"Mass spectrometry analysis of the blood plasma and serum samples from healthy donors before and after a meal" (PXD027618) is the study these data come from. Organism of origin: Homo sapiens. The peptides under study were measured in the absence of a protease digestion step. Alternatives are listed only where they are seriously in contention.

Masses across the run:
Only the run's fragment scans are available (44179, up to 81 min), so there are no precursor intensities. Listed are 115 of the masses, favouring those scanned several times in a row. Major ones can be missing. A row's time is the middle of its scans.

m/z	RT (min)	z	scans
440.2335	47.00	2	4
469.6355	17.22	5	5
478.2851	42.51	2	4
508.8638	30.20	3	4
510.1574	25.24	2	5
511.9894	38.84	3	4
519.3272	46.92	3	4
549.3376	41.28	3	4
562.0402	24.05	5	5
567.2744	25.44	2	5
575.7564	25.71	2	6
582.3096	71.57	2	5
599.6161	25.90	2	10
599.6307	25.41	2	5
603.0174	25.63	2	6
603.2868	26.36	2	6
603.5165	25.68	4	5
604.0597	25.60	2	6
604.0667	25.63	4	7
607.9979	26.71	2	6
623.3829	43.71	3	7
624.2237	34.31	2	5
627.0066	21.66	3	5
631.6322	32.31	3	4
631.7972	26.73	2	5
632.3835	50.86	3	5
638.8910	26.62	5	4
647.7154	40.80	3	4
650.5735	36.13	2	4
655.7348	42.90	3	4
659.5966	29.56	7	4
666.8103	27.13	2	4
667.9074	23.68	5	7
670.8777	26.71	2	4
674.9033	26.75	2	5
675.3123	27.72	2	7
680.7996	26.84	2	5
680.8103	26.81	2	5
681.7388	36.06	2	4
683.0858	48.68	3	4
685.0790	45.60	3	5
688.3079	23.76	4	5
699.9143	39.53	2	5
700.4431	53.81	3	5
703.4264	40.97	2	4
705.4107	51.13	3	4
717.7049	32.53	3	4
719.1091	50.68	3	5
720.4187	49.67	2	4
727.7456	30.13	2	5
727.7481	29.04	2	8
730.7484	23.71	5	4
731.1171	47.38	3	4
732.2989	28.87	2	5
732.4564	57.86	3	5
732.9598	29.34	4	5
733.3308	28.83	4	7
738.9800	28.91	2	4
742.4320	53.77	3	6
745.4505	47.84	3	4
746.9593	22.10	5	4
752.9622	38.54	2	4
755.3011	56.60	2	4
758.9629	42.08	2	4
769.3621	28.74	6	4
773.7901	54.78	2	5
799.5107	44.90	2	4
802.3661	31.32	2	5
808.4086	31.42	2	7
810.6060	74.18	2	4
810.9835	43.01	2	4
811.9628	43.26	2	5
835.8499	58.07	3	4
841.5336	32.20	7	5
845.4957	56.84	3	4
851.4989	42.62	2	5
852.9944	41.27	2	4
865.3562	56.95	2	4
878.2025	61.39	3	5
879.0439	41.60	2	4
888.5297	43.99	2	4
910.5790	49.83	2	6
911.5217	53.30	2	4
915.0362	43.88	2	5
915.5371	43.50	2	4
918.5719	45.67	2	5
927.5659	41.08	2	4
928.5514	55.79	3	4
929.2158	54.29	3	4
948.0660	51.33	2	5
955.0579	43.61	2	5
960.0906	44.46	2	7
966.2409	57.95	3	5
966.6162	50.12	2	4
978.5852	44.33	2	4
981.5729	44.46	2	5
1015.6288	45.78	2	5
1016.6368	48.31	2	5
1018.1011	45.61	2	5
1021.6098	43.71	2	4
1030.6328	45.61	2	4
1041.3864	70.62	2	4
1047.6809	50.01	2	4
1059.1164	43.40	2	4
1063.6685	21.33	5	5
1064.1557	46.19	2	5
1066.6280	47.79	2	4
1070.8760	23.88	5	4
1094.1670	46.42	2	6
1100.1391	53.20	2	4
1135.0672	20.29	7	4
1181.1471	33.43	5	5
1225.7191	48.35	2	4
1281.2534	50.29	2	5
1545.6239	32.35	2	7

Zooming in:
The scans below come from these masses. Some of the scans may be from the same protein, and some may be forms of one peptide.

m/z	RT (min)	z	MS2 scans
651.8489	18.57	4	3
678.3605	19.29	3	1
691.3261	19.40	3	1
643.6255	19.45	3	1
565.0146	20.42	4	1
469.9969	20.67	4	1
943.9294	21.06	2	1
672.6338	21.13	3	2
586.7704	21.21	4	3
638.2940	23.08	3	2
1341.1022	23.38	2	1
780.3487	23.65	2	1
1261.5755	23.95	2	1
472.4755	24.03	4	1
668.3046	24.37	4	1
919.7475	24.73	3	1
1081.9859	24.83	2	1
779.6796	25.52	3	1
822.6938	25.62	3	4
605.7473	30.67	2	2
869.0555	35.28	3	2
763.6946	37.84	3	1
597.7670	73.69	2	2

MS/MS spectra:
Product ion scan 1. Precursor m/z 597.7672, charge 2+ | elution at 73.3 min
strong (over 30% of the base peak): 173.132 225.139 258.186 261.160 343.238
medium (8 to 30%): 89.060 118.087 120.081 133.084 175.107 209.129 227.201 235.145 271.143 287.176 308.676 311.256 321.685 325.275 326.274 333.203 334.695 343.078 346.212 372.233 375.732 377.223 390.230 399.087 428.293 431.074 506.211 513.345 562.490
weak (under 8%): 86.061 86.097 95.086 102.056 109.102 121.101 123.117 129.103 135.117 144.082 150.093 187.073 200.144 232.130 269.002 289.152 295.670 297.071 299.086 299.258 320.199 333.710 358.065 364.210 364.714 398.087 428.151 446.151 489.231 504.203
Match: SGEGDFLAEGGGV
How sure: 90%
Peak labels:
- L/I immonium, 86.10
- E immonium, 102.06
- y1, 118.09
- F immonium, 120.08
- y2, 175.11
- y3, 232.13
- y4-H2O, 271.14
- y4, 289.15
- b5, 446.15
- y6, 489.23

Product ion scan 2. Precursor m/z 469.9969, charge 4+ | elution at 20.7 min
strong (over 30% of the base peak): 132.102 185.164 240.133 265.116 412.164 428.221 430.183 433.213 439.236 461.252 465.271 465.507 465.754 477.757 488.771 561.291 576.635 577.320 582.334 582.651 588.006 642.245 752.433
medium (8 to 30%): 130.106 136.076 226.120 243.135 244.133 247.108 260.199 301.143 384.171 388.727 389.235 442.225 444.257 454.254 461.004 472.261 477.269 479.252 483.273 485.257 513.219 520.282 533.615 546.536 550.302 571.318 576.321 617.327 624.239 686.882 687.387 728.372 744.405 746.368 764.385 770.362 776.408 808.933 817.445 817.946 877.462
Match: EYHTEKLVTSKGDKEL
How sure: 99%
Peak labels:
- y1, 132.10
- Y immonium, 136.08
- y2-H2O, 243.14
- a2, 265.12
- y3, 389.24
- b3-H2O, 412.16
- y8^2, 439.24
- b7-H2O^2, 442.23
- y13^3, 483.27
- y9^2, 488.77
- b4-H2O, 513.22
- y5, 561.29
- b5-H2O, 642.25
- y7, 776.41
- b14^2, 808.93
- y8, 877.46

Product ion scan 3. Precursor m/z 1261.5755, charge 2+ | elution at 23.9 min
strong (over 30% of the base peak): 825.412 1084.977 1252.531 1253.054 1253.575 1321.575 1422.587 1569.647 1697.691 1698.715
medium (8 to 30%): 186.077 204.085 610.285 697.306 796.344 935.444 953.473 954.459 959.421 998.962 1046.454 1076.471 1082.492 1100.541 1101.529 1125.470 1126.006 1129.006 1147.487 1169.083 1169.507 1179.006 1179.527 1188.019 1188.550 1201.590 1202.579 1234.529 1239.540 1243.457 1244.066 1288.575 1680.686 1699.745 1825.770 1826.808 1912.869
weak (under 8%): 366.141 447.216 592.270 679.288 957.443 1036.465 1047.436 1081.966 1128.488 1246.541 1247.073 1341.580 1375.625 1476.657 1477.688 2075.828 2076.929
Match: GKSSSYSKQFTSSTSYNRGDSTF
How sure: 99%
Peak labels:
- b5, 447.22
- b6-H2O, 592.27
- b6, 610.29
- b7, 697.31
- y7, 796.34
- b8, 825.41
- b9-H2O, 935.44
- b9, 953.47
- y8, 959.42
- b18^2, 998.96
- y9, 1046.45
- b20-NH3^2, 1076.47
- y19^2, 1081.97
- b20^2, 1084.98
- b10, 1100.54
- y10, 1147.49
- b11, 1201.59
- y11, 1234.53
- precursor-NH3^2, 1253.05
- y12, 1321.58
- b13, 1375.63
- y13, 1422.59
- y15-NH3, 1680.69
- y17, 1912.87

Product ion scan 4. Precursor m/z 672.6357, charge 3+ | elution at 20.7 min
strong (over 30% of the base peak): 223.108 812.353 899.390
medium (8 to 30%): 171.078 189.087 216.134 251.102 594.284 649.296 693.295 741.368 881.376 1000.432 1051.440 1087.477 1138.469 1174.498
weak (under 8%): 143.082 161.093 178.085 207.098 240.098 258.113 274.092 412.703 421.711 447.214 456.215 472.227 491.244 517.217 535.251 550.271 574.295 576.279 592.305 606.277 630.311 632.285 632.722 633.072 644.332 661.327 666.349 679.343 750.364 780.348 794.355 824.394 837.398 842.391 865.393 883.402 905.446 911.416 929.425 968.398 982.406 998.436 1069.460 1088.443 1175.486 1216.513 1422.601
Match: SYSKQFTSSTSYNRGDST
How sure: 99%
Peak labels:
- y2-H2O, 189.09
- y2, 207.10
- internal SK, 216.13
- a2, 223.11
- b2, 251.10
- b7-H2O^2, 412.70
- b7^2, 421.71
- b8-H2O^2, 456.22
- y5, 535.25
- b5-H2O, 576.28
- b5, 594.28
- y6, 649.30
- b6, 741.37
- y7-H2O, 794.36
- y7, 812.35
- b7-H2O, 824.39
- b7, 842.39
- y8-H2O, 881.38
- y16^2, 883.40
- y8, 899.39
- b8-H2O, 911.42
- b8, 929.43
- y9-H2O, 982.41
- y9, 1000.43
- y10-H2O, 1069.46
- y10, 1087.48
- y11, 1174.50
- y13, 1422.60

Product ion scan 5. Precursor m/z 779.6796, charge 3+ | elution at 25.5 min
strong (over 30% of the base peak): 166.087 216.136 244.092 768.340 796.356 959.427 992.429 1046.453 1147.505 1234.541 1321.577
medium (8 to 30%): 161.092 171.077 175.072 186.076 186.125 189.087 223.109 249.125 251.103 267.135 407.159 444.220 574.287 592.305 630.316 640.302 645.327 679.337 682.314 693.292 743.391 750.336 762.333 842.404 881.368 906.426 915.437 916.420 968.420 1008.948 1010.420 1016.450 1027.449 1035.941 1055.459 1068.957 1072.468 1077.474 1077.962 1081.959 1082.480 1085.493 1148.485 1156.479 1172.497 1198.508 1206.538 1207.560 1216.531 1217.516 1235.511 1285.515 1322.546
Against scan 3, the neutral mass is about 185.12 Da lighter. Recurring here: scan 3's y7, y8, y9, y10, y11 and y12. Moved by the same mass, divided by the ion's charge: that scan's b8 to 640.30 (b6 here), b9 to 768.34 (b7 here), b10 to 915.44 (b8 here), b11 to 1016.45 (b9 here), b20^2 to 992.43 (b18^2 here).
Match: SSSYSKQFTSSTSYNRGDSTF
How sure: 99%
Peak labels:
- internal TS-CO, 161.09
- y1, 166.09
- internal TS-H2O, 171.08
- b2, 175.07
- internal TS, 189.09
- internal SK, 216.14
- internal SY-CO, 223.11
- b3-H2O, 244.09
- y2-H2O, 249.13
- internal SY, 251.10
- y2, 267.14
- b4-H2O, 407.16
- b6, 640.30
- y6, 682.31
- b7-H2O, 750.34
- b14-H2O^2, 762.33
- b7, 768.34
- y7, 796.36
- b16^2, 906.43
- b8, 915.44
- y8, 959.43
- b18^2, 992.43
- b9, 1016.45
- b19-NH3^2, 1027.45
- b19^2, 1035.94
- y9, 1046.45
- b20-H2O^2, 1077.47
- b20-NH3^2, 1077.96
- b10-H2O, 1085.49
- y10, 1147.51
- y11-H2O, 1216.53
- y11-NH3, 1217.52
- y11, 1234.54
- y12, 1321.58

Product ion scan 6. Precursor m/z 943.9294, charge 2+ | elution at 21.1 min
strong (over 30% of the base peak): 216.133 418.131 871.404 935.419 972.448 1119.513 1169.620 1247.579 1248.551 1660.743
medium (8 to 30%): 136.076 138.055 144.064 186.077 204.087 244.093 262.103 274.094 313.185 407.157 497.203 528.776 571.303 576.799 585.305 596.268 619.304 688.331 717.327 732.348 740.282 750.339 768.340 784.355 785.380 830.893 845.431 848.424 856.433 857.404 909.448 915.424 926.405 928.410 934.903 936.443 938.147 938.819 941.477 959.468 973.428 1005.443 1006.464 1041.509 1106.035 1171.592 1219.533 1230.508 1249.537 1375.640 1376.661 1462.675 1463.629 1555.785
Against scan 5, the neutral mass is about 450.17 Da lighter. Recurring here: that scan's b7 and b8. Shifted by that mass: scan 5's y9 to 596.27 (y5 here), y11 to 784.36 (y7 here), y12 to 871.40 (y8 here).
Match: SSSYSKQFTSSTSYNRG
How sure: 99%
Peak labels:
- Y immonium, 136.08
- b3-H2O, 244.09
- b3, 262.10
- b4-H2O, 407.16
- y5, 596.27
- y12^2, 688.33
- b7-H2O, 750.34
- b7, 768.34
- y7, 784.36
- y8, 871.40
- b8, 915.42
- precursor-NH3^2, 935.42
- y9, 972.45
- y10, 1119.51
- y11, 1247.58
- y12, 1375.64
- y13, 1462.68

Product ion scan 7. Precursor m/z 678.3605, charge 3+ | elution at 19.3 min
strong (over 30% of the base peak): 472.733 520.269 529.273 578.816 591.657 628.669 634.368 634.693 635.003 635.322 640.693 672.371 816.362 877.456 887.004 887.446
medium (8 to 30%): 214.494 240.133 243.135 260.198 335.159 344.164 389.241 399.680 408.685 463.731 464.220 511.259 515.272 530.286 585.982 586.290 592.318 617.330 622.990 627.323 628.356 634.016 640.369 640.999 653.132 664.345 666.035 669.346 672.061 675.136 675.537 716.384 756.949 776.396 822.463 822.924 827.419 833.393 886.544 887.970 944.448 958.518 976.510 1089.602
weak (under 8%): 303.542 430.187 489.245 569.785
Match: REYHTEKLVTSKGDKEL
How sure: 90%
Peak labels:
- y2-H2O, 243.14
- b5-H2O^2, 335.16
- b5^2, 344.16
- y3, 389.24
- b6-H2O^2, 399.68
- b6^2, 408.69
- b7-H2O^2, 463.73
- b7-NH3^2, 464.22
- b7^2, 472.73
- b8-H2O^2, 520.27
- b8^2, 529.27
- b9^2, 578.82
- b11-NH3^2, 664.35
- b6, 816.36
- b14^2, 822.92
- y8, 877.46
- b7, 944.45
- y9-H2O, 958.52
- y10, 1089.60

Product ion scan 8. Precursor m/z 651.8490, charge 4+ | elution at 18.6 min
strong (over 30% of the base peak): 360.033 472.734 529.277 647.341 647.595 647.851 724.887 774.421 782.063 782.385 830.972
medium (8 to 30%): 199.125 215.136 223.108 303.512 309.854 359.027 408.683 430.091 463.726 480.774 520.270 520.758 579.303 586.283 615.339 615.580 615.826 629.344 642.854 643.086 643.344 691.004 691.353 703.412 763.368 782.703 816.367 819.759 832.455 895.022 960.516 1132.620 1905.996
Compared with scan 7, this peptide measures about 571.31 Da heavier. The peaks in common include that scan's b6, b6^2, b7^2 and b8^2.
Match: REYHTEKLVTSKGDKELRTGKE
How sure: 90%
Peak labels:
- b6^2, 408.68
- b7-H2O^2, 463.73
- b7^2, 472.73
- y8^2, 480.77
- b8-H2O^2, 520.27
- b8-NH3^2, 520.76
- b8^2, 529.28
- b4, 586.28
- b10^2, 629.34
- precursor-H2O^4, 647.34
- precursor-NH3^4, 647.60
- precursor-NH3^4 isotope, 647.85
- y6, 703.41
- y13^2, 724.89
- y14^2, 774.42
- b6, 816.37
- y15^2, 830.97
- y7, 832.46
- y16^2, 895.02

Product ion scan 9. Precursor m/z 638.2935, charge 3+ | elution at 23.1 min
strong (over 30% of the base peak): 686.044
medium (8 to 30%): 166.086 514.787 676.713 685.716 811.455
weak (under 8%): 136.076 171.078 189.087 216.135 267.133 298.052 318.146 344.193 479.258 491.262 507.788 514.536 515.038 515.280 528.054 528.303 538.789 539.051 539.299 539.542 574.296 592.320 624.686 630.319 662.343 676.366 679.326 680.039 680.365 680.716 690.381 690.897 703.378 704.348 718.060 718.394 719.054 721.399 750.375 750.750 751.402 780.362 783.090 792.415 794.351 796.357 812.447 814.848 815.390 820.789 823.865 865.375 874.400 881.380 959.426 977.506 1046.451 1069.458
Compared with scan 5, the neutral mass is about 424.16 Da lighter. The peaks in common include scan 5's y1, y2, y7, y8 and y9. Moved by the same mass, divided by the ion's charge: that scan's b18^2 to 780.36 (b14^2 here), b19^2 to 823.87 (b15^2 here).
Match: SKQFTSSTSYNRGDSTF
How sure: 90%
Peak labels:
- Y immonium, 136.08
- y1, 166.09
- b2, 216.14
- y2, 267.13
- b3, 344.19
- b4, 491.26
- b5-H2O, 574.30
- b5, 592.32
- b14^2, 780.36
- y7, 796.36
- b15^2, 823.87
- b16^2, 874.40
- y8, 959.43
- y9, 1046.45

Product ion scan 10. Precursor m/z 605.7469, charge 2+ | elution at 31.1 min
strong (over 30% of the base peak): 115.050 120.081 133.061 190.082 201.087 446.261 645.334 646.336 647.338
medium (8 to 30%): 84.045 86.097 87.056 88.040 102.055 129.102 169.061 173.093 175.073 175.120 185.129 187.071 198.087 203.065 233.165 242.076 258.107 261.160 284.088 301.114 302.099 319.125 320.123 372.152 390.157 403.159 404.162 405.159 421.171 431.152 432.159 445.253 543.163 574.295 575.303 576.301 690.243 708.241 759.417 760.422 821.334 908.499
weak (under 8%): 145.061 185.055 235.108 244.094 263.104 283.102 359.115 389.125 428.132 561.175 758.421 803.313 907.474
Match: DSGEGDFLAEGGG
How sure: 99%
Peak labels:
- E-H2O immonium, 84.05
- L/I immonium, 86.10
- a1, 88.04
- E immonium, 102.06
- y2-H2O, 115.05
- F immonium, 120.08
- y2, 133.06
- a2, 175.07
- b2-H2O, 185.06
- y3, 190.08
- b2, 203.07
- b3-H2O, 242.08
- internal AEG, 258.11
- internal EGD-H2O, 284.09
- y4-H2O, 301.11
- internal EGD, 302.10
- y4, 319.13
- internal GDF, 320.12
- internal GEGD, 359.12
- y5-H2O, 372.15
- b4, 389.13
- y5, 390.16
- b5-H2O, 428.13
- b6-H2O, 543.16
- b6, 561.18
- b7-H2O, 690.24
- b7, 708.24
- b8-H2O, 803.31
- b8, 821.33

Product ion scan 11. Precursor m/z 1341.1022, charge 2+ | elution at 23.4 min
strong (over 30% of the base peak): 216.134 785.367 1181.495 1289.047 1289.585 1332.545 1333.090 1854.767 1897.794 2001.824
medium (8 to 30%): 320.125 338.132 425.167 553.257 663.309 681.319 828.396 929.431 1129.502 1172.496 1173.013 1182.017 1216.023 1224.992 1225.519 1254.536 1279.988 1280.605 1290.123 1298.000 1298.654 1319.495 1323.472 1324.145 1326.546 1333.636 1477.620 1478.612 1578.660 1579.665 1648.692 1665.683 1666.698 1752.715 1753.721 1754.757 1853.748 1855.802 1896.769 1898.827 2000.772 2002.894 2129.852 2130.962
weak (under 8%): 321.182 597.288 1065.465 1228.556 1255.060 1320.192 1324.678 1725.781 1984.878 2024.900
Match: SSYSKQFTSSTSYNRGDSTFESKS
How sure: 90%
Peak labels:
- y2-H2O, 216.13
- b3-H2O, 320.13
- y3, 321.18
- b3, 338.13
- b4, 425.17
- b5, 553.26
- y5, 597.29
- b6-H2O, 663.31
- b6, 681.32
- y7, 785.37
- b7, 828.40
- b8, 929.43
- b21-NH3^2, 1172.50
- b22-NH3^2, 1216.02
- y23-NH3^2, 1289.05
- y15-NH3, 1648.69

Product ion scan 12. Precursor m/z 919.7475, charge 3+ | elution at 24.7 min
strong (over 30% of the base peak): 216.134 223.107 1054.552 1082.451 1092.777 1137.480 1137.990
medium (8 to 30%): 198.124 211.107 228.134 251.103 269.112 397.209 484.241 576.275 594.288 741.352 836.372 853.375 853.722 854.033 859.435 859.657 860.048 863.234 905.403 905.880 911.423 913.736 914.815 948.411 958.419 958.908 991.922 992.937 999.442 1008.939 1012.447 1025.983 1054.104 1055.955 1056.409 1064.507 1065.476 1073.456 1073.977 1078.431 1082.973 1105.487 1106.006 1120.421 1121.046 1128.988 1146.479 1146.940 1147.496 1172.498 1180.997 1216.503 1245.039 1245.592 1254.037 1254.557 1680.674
Relative to scan 4, this peptide measures about 741.34 Da heavier. Shared peaks include that scan's b2, b5 and b6.
Match: SYSKQFTSSTSYNRGDSTFESKSY
How sure: 90%
Peak labels:
- a2, 223.11
- b2, 251.10
- y2, 269.11
- y3, 397.21
- y4, 484.24
- b5-H2O, 576.28
- b5, 594.29
- b6, 741.35
- b16^2, 905.40
- y16-H2O^2, 905.88
- b8-H2O, 911.42
- precursor-H2O^3, 913.74
- y17^2, 958.42
- b18^2, 999.44
- y18^2, 1008.94
- y19-H2O^2, 1073.46
- y19-NH3^2, 1073.98
- b20-NH3^2, 1128.99
- b20^2, 1137.48
- y20-NH3^2, 1137.99
- b21-NH3^2, 1172.50
- b21^2, 1181.00

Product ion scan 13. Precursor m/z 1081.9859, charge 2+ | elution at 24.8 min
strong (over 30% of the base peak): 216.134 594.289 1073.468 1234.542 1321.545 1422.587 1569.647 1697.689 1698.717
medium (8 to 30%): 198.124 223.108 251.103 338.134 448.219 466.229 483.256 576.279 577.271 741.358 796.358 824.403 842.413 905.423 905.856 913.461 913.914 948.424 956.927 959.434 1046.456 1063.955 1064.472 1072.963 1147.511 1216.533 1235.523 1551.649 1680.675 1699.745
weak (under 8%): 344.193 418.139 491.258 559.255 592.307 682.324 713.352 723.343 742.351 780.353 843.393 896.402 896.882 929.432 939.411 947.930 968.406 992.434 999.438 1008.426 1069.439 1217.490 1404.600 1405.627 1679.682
Against scan 4, the neutral mass is about 147.07 Da heavier. The peaks in common include that scan's b2, b5, b6 and b8. Shifted by that mass: that scan's y5 to 682.32 (y6 here), y6 to 796.36 (y7 here), y7 to 959.43 (y8 here), y8 to 1046.46 (y9 here), y9 to 1147.51 (y10 here).
Match: SYSKQFTSSTSYNRGDSTF
How sure: 99%
Peak labels:
- internal SK-H2O, 198.12
- internal SK, 216.13
- a2, 223.11
- b2, 251.10
- b3, 338.13
- internal SKQ, 344.19
- b4-H2O, 448.22
- b4, 466.23
- internal SKQF, 491.26
- b10^2, 559.26
- b5-H2O, 576.28
- b5-NH3, 577.27
- b5, 594.29
- y6, 682.32
- b6-H2O, 723.34
- b6, 741.36
- y7, 796.36
- b7-H2O, 824.40
- b7, 842.41
- b16-H2O^2, 896.40
- b16-NH3^2, 896.88
- b16^2, 905.42
- b8, 929.43
- y17-H2O^2, 947.93
- y17-NH3^2, 948.42
- y17^2, 956.93
- y8, 959.43
- b18^2, 999.44
- y9, 1046.46
- precursor-H2O^2, 1072.96
- precursor-NH3^2, 1073.47
- y10, 1147.51
- y11-H2O, 1216.53
- y11-NH3, 1217.49
- y11, 1234.54
- y12, 1321.55
- y13-H2O, 1404.60
- y13, 1422.59
- y14-H2O, 1551.65

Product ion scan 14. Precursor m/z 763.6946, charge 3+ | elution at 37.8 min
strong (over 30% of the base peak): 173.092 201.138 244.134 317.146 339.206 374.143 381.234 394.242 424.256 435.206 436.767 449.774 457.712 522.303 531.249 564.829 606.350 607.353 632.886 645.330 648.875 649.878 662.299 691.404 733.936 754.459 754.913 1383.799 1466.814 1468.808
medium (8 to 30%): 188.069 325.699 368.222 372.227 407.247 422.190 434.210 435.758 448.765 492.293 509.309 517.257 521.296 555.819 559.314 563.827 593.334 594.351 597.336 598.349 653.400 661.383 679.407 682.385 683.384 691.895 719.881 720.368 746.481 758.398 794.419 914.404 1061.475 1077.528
Match: HRHPDEAAFFDTASTGKTFPG
How sure: 90%
Peak labels:
- y2, 173.09
- b7^2, 422.19
- b8^2, 457.71
- b9^2, 531.25
- b11^2, 662.30
- y8, 794.42
- b9, 1061.48

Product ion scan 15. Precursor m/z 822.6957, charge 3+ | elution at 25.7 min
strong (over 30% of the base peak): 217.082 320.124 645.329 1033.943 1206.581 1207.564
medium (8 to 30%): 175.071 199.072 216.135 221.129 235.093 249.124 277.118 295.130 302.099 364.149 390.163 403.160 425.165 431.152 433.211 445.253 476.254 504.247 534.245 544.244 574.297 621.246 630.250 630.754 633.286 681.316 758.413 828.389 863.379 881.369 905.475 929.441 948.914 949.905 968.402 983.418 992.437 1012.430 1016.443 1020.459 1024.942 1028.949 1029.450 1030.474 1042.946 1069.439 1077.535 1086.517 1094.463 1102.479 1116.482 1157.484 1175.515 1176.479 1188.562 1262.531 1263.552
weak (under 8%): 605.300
Against scan 11, the neutral mass is about 215.12 Da lighter. Shared peaks include that scan's b4, b6, b7 and b8.
Match: SSYSKQFTSSTSYNRGDSTFES
How sure: 99%
Peak labels:
- b2, 175.07
- y2-H2O, 217.08
- y2, 235.09
- b3-H2O, 320.12
- y3-H2O, 364.15
- b4, 425.17
- b6, 681.32
- b7, 828.39
- y8-NH3, 881.37
- b8, 929.44
- b17^2, 948.91
- b18-H2O^2, 983.42
- b18^2, 992.44
- y9, 1012.43
- b19-H2O^2, 1033.94
- b19^2, 1042.95
- b20^2, 1116.48
- y10-H2O, 1157.48
- y10, 1175.52
- y11, 1262.53

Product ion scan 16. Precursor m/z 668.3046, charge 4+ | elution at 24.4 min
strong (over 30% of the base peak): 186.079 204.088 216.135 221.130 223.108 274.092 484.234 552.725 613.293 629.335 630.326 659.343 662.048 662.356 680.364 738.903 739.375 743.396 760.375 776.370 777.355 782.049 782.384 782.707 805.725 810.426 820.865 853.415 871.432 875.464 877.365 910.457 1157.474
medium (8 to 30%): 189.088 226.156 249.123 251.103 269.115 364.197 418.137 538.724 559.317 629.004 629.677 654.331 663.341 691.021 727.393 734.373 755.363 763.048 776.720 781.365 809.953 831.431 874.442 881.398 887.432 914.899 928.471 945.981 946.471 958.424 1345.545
Against scan 12, the neutral mass is about 87.03 Da lighter. The peaks in common include scan 12's y2, y4 and y17^2. Moved by the same mass: scan 12's b6 to 654.33 (b5 here).
Match: YSKQFTSSTSYNRGDSTFESKSY
How sure: 90%
Peak labels:
- a2, 223.11
- b2, 251.10
- y2, 269.12
- y4, 484.23
- y5, 613.29
- b5, 654.33
- b6, 755.36
- y13^2, 777.36
- y14^2, 820.87
- y16^2, 914.90
- y17^2, 958.42

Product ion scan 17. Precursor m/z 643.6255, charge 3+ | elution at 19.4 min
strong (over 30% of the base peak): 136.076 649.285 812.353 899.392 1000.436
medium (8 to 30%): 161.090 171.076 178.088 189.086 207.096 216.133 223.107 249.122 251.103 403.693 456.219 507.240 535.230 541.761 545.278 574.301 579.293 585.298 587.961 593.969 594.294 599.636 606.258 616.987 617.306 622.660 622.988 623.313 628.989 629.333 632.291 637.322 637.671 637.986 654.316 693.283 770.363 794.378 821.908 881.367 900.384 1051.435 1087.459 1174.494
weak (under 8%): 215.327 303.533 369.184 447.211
Compared with scan 4, the neutral mass is about 87.03 Da lighter. Recurring here: that scan's y2, y6, y7, y8, y9, y10 and y11.
Match: YSKQFTSSTSYNRGDST
How sure: 99%
Peak labels:
- Y immonium, 136.08
- y2-H2O, 189.09
- y2, 207.10
- internal SK, 216.13
- a2, 223.11
- internal FT, 249.12
- b2, 251.10
- b6-H2O^2, 369.18
- b8-H2O^2, 456.22
- b9-NH3^2, 507.24
- y10-H2O^2, 535.23
- b11-NH3^2, 632.29
- y6, 649.29
- b5, 654.32
- y7, 812.35
- y8-H2O, 881.37
- y8, 899.39
- y9, 1000.44
- y10, 1087.46
- y11, 1174.49

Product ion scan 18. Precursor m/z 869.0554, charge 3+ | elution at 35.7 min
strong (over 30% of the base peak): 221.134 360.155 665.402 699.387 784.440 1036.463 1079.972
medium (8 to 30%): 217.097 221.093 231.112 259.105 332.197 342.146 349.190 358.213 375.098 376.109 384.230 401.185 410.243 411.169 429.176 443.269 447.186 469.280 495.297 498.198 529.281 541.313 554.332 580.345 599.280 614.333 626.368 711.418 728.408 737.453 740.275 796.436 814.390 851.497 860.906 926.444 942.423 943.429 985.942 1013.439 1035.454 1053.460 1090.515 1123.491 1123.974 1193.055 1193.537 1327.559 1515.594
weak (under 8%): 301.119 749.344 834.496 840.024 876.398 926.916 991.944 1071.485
Match: [Gln->pyro-Glu]-QFTSSTSYNRGDSTFESKSYKMA
How sure: 99%
Peak labels:
- y2, 221.09
- a2, 231.11
- b2, 259.11
- b3-H2O, 342.15
- y3, 349.19
- b3, 360.16
- b4-H2O, 429.18
- b4, 447.19
- y5, 599.28
- y15^2, 860.91
- y8-NH3, 926.44
- y16^2, 942.42
- y17^2, 985.94
- y18^2, 1036.46
- y19-NH3^2, 1071.49
- y19^2, 1079.97
- y9, 1090.52
- y20^2, 1123.49
- b21^2, 1193.06
- b12, 1327.56
- b14, 1515.59

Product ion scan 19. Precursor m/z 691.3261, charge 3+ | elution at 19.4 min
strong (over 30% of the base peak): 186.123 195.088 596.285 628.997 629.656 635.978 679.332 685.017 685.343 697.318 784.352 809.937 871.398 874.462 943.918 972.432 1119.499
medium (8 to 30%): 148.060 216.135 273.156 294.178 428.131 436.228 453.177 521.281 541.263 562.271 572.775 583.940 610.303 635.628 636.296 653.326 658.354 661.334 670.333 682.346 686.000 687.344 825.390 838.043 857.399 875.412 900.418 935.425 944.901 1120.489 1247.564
Against scan 6, this peptide measures about 185.11 Da heavier. Shared peaks include scan 6's y7, y8, y9, y10 and y11.
Match: GKSSSYSKQFTSSTSYNRG
How sure: 99%
Peak labels:
- b2, 186.12
- b3, 273.16
- y5, 596.29
- b12-NH3^2, 636.30
- b13-H2O^2, 679.33
- b7, 697.32
- y7, 784.35
- y8, 871.40
- y16^2, 900.42
- y17-NH3^2, 935.43
- y17^2, 943.92
- y9, 972.43
- y10, 1119.50
- y11, 1247.56

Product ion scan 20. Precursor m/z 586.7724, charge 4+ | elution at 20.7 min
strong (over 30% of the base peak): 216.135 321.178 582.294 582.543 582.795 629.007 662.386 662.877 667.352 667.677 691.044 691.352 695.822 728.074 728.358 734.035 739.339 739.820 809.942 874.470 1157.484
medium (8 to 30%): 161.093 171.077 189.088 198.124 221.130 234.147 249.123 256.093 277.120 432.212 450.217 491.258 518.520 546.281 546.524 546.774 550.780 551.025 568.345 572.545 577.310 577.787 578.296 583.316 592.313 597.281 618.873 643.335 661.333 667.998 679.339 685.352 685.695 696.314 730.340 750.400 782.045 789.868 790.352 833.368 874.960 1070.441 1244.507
Compared with scan 11, this peptide measures about 337.13 Da lighter. Shared peaks include that scan's y3 and y5. Shifted by that mass: that scan's b7 to 491.26 (b4 here), b8 to 592.31 (b5 here).
Match: SKQFTSSTSYNRGDSTFESKS
How sure: 99%
Peak labels:
- y3^2, 161.09
- b2-H2O, 198.12
- b2, 216.14
- y2, 234.15
- y3, 321.18
- y4-H2O, 432.21
- y4, 450.22
- b4, 491.26
- b5, 592.31
- y5, 597.28
- b6-H2O, 661.33
- b6, 679.34
- y12^2, 695.82
- y13-H2O^2, 730.34
- y13^2, 739.34
- y14^2, 789.87
- y15^2, 833.37

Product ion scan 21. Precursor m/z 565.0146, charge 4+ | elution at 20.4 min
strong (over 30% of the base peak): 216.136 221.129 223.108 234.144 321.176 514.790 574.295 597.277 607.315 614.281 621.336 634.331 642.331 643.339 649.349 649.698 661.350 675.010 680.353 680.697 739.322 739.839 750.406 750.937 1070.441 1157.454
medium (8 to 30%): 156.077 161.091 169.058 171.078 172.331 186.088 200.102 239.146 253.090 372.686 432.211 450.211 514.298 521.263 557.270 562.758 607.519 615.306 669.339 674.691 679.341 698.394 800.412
Against scan 20, this peptide measures about 87.03 Da lighter. Recurring here: scan 20's y2, y3, y3^2, y4, y5 and y13^2.
Match: KQFTSSTSYNRGDSTFESKS
How sure: 90%
Peak labels:
- y3^2, 161.09
- y2-H2O, 216.14
- y2, 234.14
- b2-H2O, 239.15
- y3, 321.18
- y4-H2O, 432.21
- y4, 450.21
- y10^2, 557.27
- b5-H2O, 574.30
- y5, 597.28
- y11^2, 614.28
- b6, 679.34
- y13^2, 739.32

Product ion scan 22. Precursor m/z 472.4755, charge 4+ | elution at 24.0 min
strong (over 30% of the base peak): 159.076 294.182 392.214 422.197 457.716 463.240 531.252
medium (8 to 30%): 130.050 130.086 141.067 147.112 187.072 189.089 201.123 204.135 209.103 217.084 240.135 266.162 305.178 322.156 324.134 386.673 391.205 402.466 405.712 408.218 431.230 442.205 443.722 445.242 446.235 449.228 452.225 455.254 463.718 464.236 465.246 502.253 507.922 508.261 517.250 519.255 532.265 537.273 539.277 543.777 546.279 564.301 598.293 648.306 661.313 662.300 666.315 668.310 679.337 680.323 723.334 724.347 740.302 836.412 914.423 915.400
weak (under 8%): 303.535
Compared with scan 14, the neutral mass is about 402.19 Da lighter. Shared peaks include scan 14's b7^2, b8^2, b9^2 and b11^2.
Match: HRHPDEAAFFDTASTGK
How sure: 99%
Peak labels:
- y1-NH3, 130.09
- y1, 147.11
- y2, 204.14
- y3, 305.18
- b5^2, 322.16
- b6^2, 386.67
- y4, 392.21
- b7^2, 422.20
- b3, 431.23
- y5-H2O, 445.24
- b8^2, 457.72
- b9^2, 531.25
- y6-H2O, 546.28
- y6, 564.30
- y7-H2O, 661.31
- b11^2, 662.30
- y7, 679.34
- b8, 914.42

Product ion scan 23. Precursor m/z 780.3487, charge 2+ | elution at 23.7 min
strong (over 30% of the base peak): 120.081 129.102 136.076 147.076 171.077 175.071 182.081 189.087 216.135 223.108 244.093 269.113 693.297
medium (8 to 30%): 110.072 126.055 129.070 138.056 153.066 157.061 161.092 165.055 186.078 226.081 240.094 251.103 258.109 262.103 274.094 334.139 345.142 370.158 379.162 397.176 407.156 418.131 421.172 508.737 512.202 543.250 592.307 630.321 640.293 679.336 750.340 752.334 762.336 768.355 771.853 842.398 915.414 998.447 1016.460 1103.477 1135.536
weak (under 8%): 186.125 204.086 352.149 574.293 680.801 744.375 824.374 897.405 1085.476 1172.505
Relative to scan 6, this peptide measures about 327.16 Da lighter. The peaks in common include that scan's b3, b7 and b8. Shifted by that mass: that scan's y5 to 269.11 (y2 here), y13 to 1135.54 (y10 here).
Match: SSSYSKQFTSSTSY
How sure: 99%
Peak labels:
- F immonium, 120.08
- Y immonium, 136.08
- a2, 147.08
- b2-H2O, 157.06
- internal TS-CO, 161.09
- internal TS-H2O, 171.08
- b2, 175.07
- y1, 182.08
- internal TS, 189.09
- internal SK, 216.14
- b3-H2O, 244.09
- y2-H2O, 251.10
- b3, 262.10
- y2, 269.11
- y3-H2O, 352.15
- y3, 370.16
- b4-H2O, 407.16
- b9^2, 508.74
- b5, 512.20
- b10-H2O^2, 543.25
- b6, 640.29
- b13-H2O^2, 680.80
- b7-H2O, 750.34
- b7, 768.36
- b8-H2O, 897.41
- b8, 915.41
- b9-H2O, 998.45
- b9, 1016.46
- b10-H2O, 1085.48
- y10, 1135.54
- b11-H2O, 1172.51

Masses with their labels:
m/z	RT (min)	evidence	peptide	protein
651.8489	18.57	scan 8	REYHTEKLVTSKGDKELRTGKE	FGA
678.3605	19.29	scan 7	REYHTEKLVTSKGDKEL	FGA
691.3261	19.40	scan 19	GKSSSYSKQFTSSTSYNRG	FGA
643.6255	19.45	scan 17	YSKQFTSSTSYNRGDST	FGA
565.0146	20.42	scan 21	KQFTSSTSYNRGDSTFESKS	FGA
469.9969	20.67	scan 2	EYHTEKLVTSKGDKEL	FGA
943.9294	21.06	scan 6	SSSYSKQFTSSTSYNRG	FGA
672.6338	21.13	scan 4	SYSKQFTSSTSYNRGDST	FGA
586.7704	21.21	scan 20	SKQFTSSTSYNRGDSTFESKS	FGA
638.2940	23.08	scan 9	SKQFTSSTSYNRGDSTF	FGA
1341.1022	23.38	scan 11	SSYSKQFTSSTSYNRGDSTFESKS	FGA
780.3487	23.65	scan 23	SSSYSKQFTSSTSY	FGA
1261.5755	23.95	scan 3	GKSSSYSKQFTSSTSYNRGDSTF	FGA
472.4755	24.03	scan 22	HRHPDEAAFFDTASTGK	FGA
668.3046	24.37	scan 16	YSKQFTSSTSYNRGDSTFESKSY	FGA
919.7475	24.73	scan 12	SYSKQFTSSTSYNRGDSTFESKSY	FGA
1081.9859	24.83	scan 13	SYSKQFTSSTSYNRGDSTF	FGA
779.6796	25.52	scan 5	SSSYSKQFTSSTSYNRGDSTF	FGA
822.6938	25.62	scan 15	SSYSKQFTSSTSYNRGDSTFES	FGA
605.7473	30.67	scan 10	DSGEGDFLAEGGG	FGA
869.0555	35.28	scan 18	[Gln->pyro-Glu]-QFTSSTSYNRGDSTFESKSYKMA	FGA
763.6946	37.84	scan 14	HRHPDEAAFFDTASTGKTFPG	FGA
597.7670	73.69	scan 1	SGEGDFLAEGGGV	FGA

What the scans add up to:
- Scans 1, 2, 3, 4, 5, 6, 7, 8, 9, 10, 11, 12, 13, 14, 15, 16, 17, 18, 19, 20, 21, 22 and 23: 23 peptides of Fibrinogen alpha chain (FGA, P02671). These scans cover residues 21-34, 426-447, 511-531 and 574-604 of its 866 residues.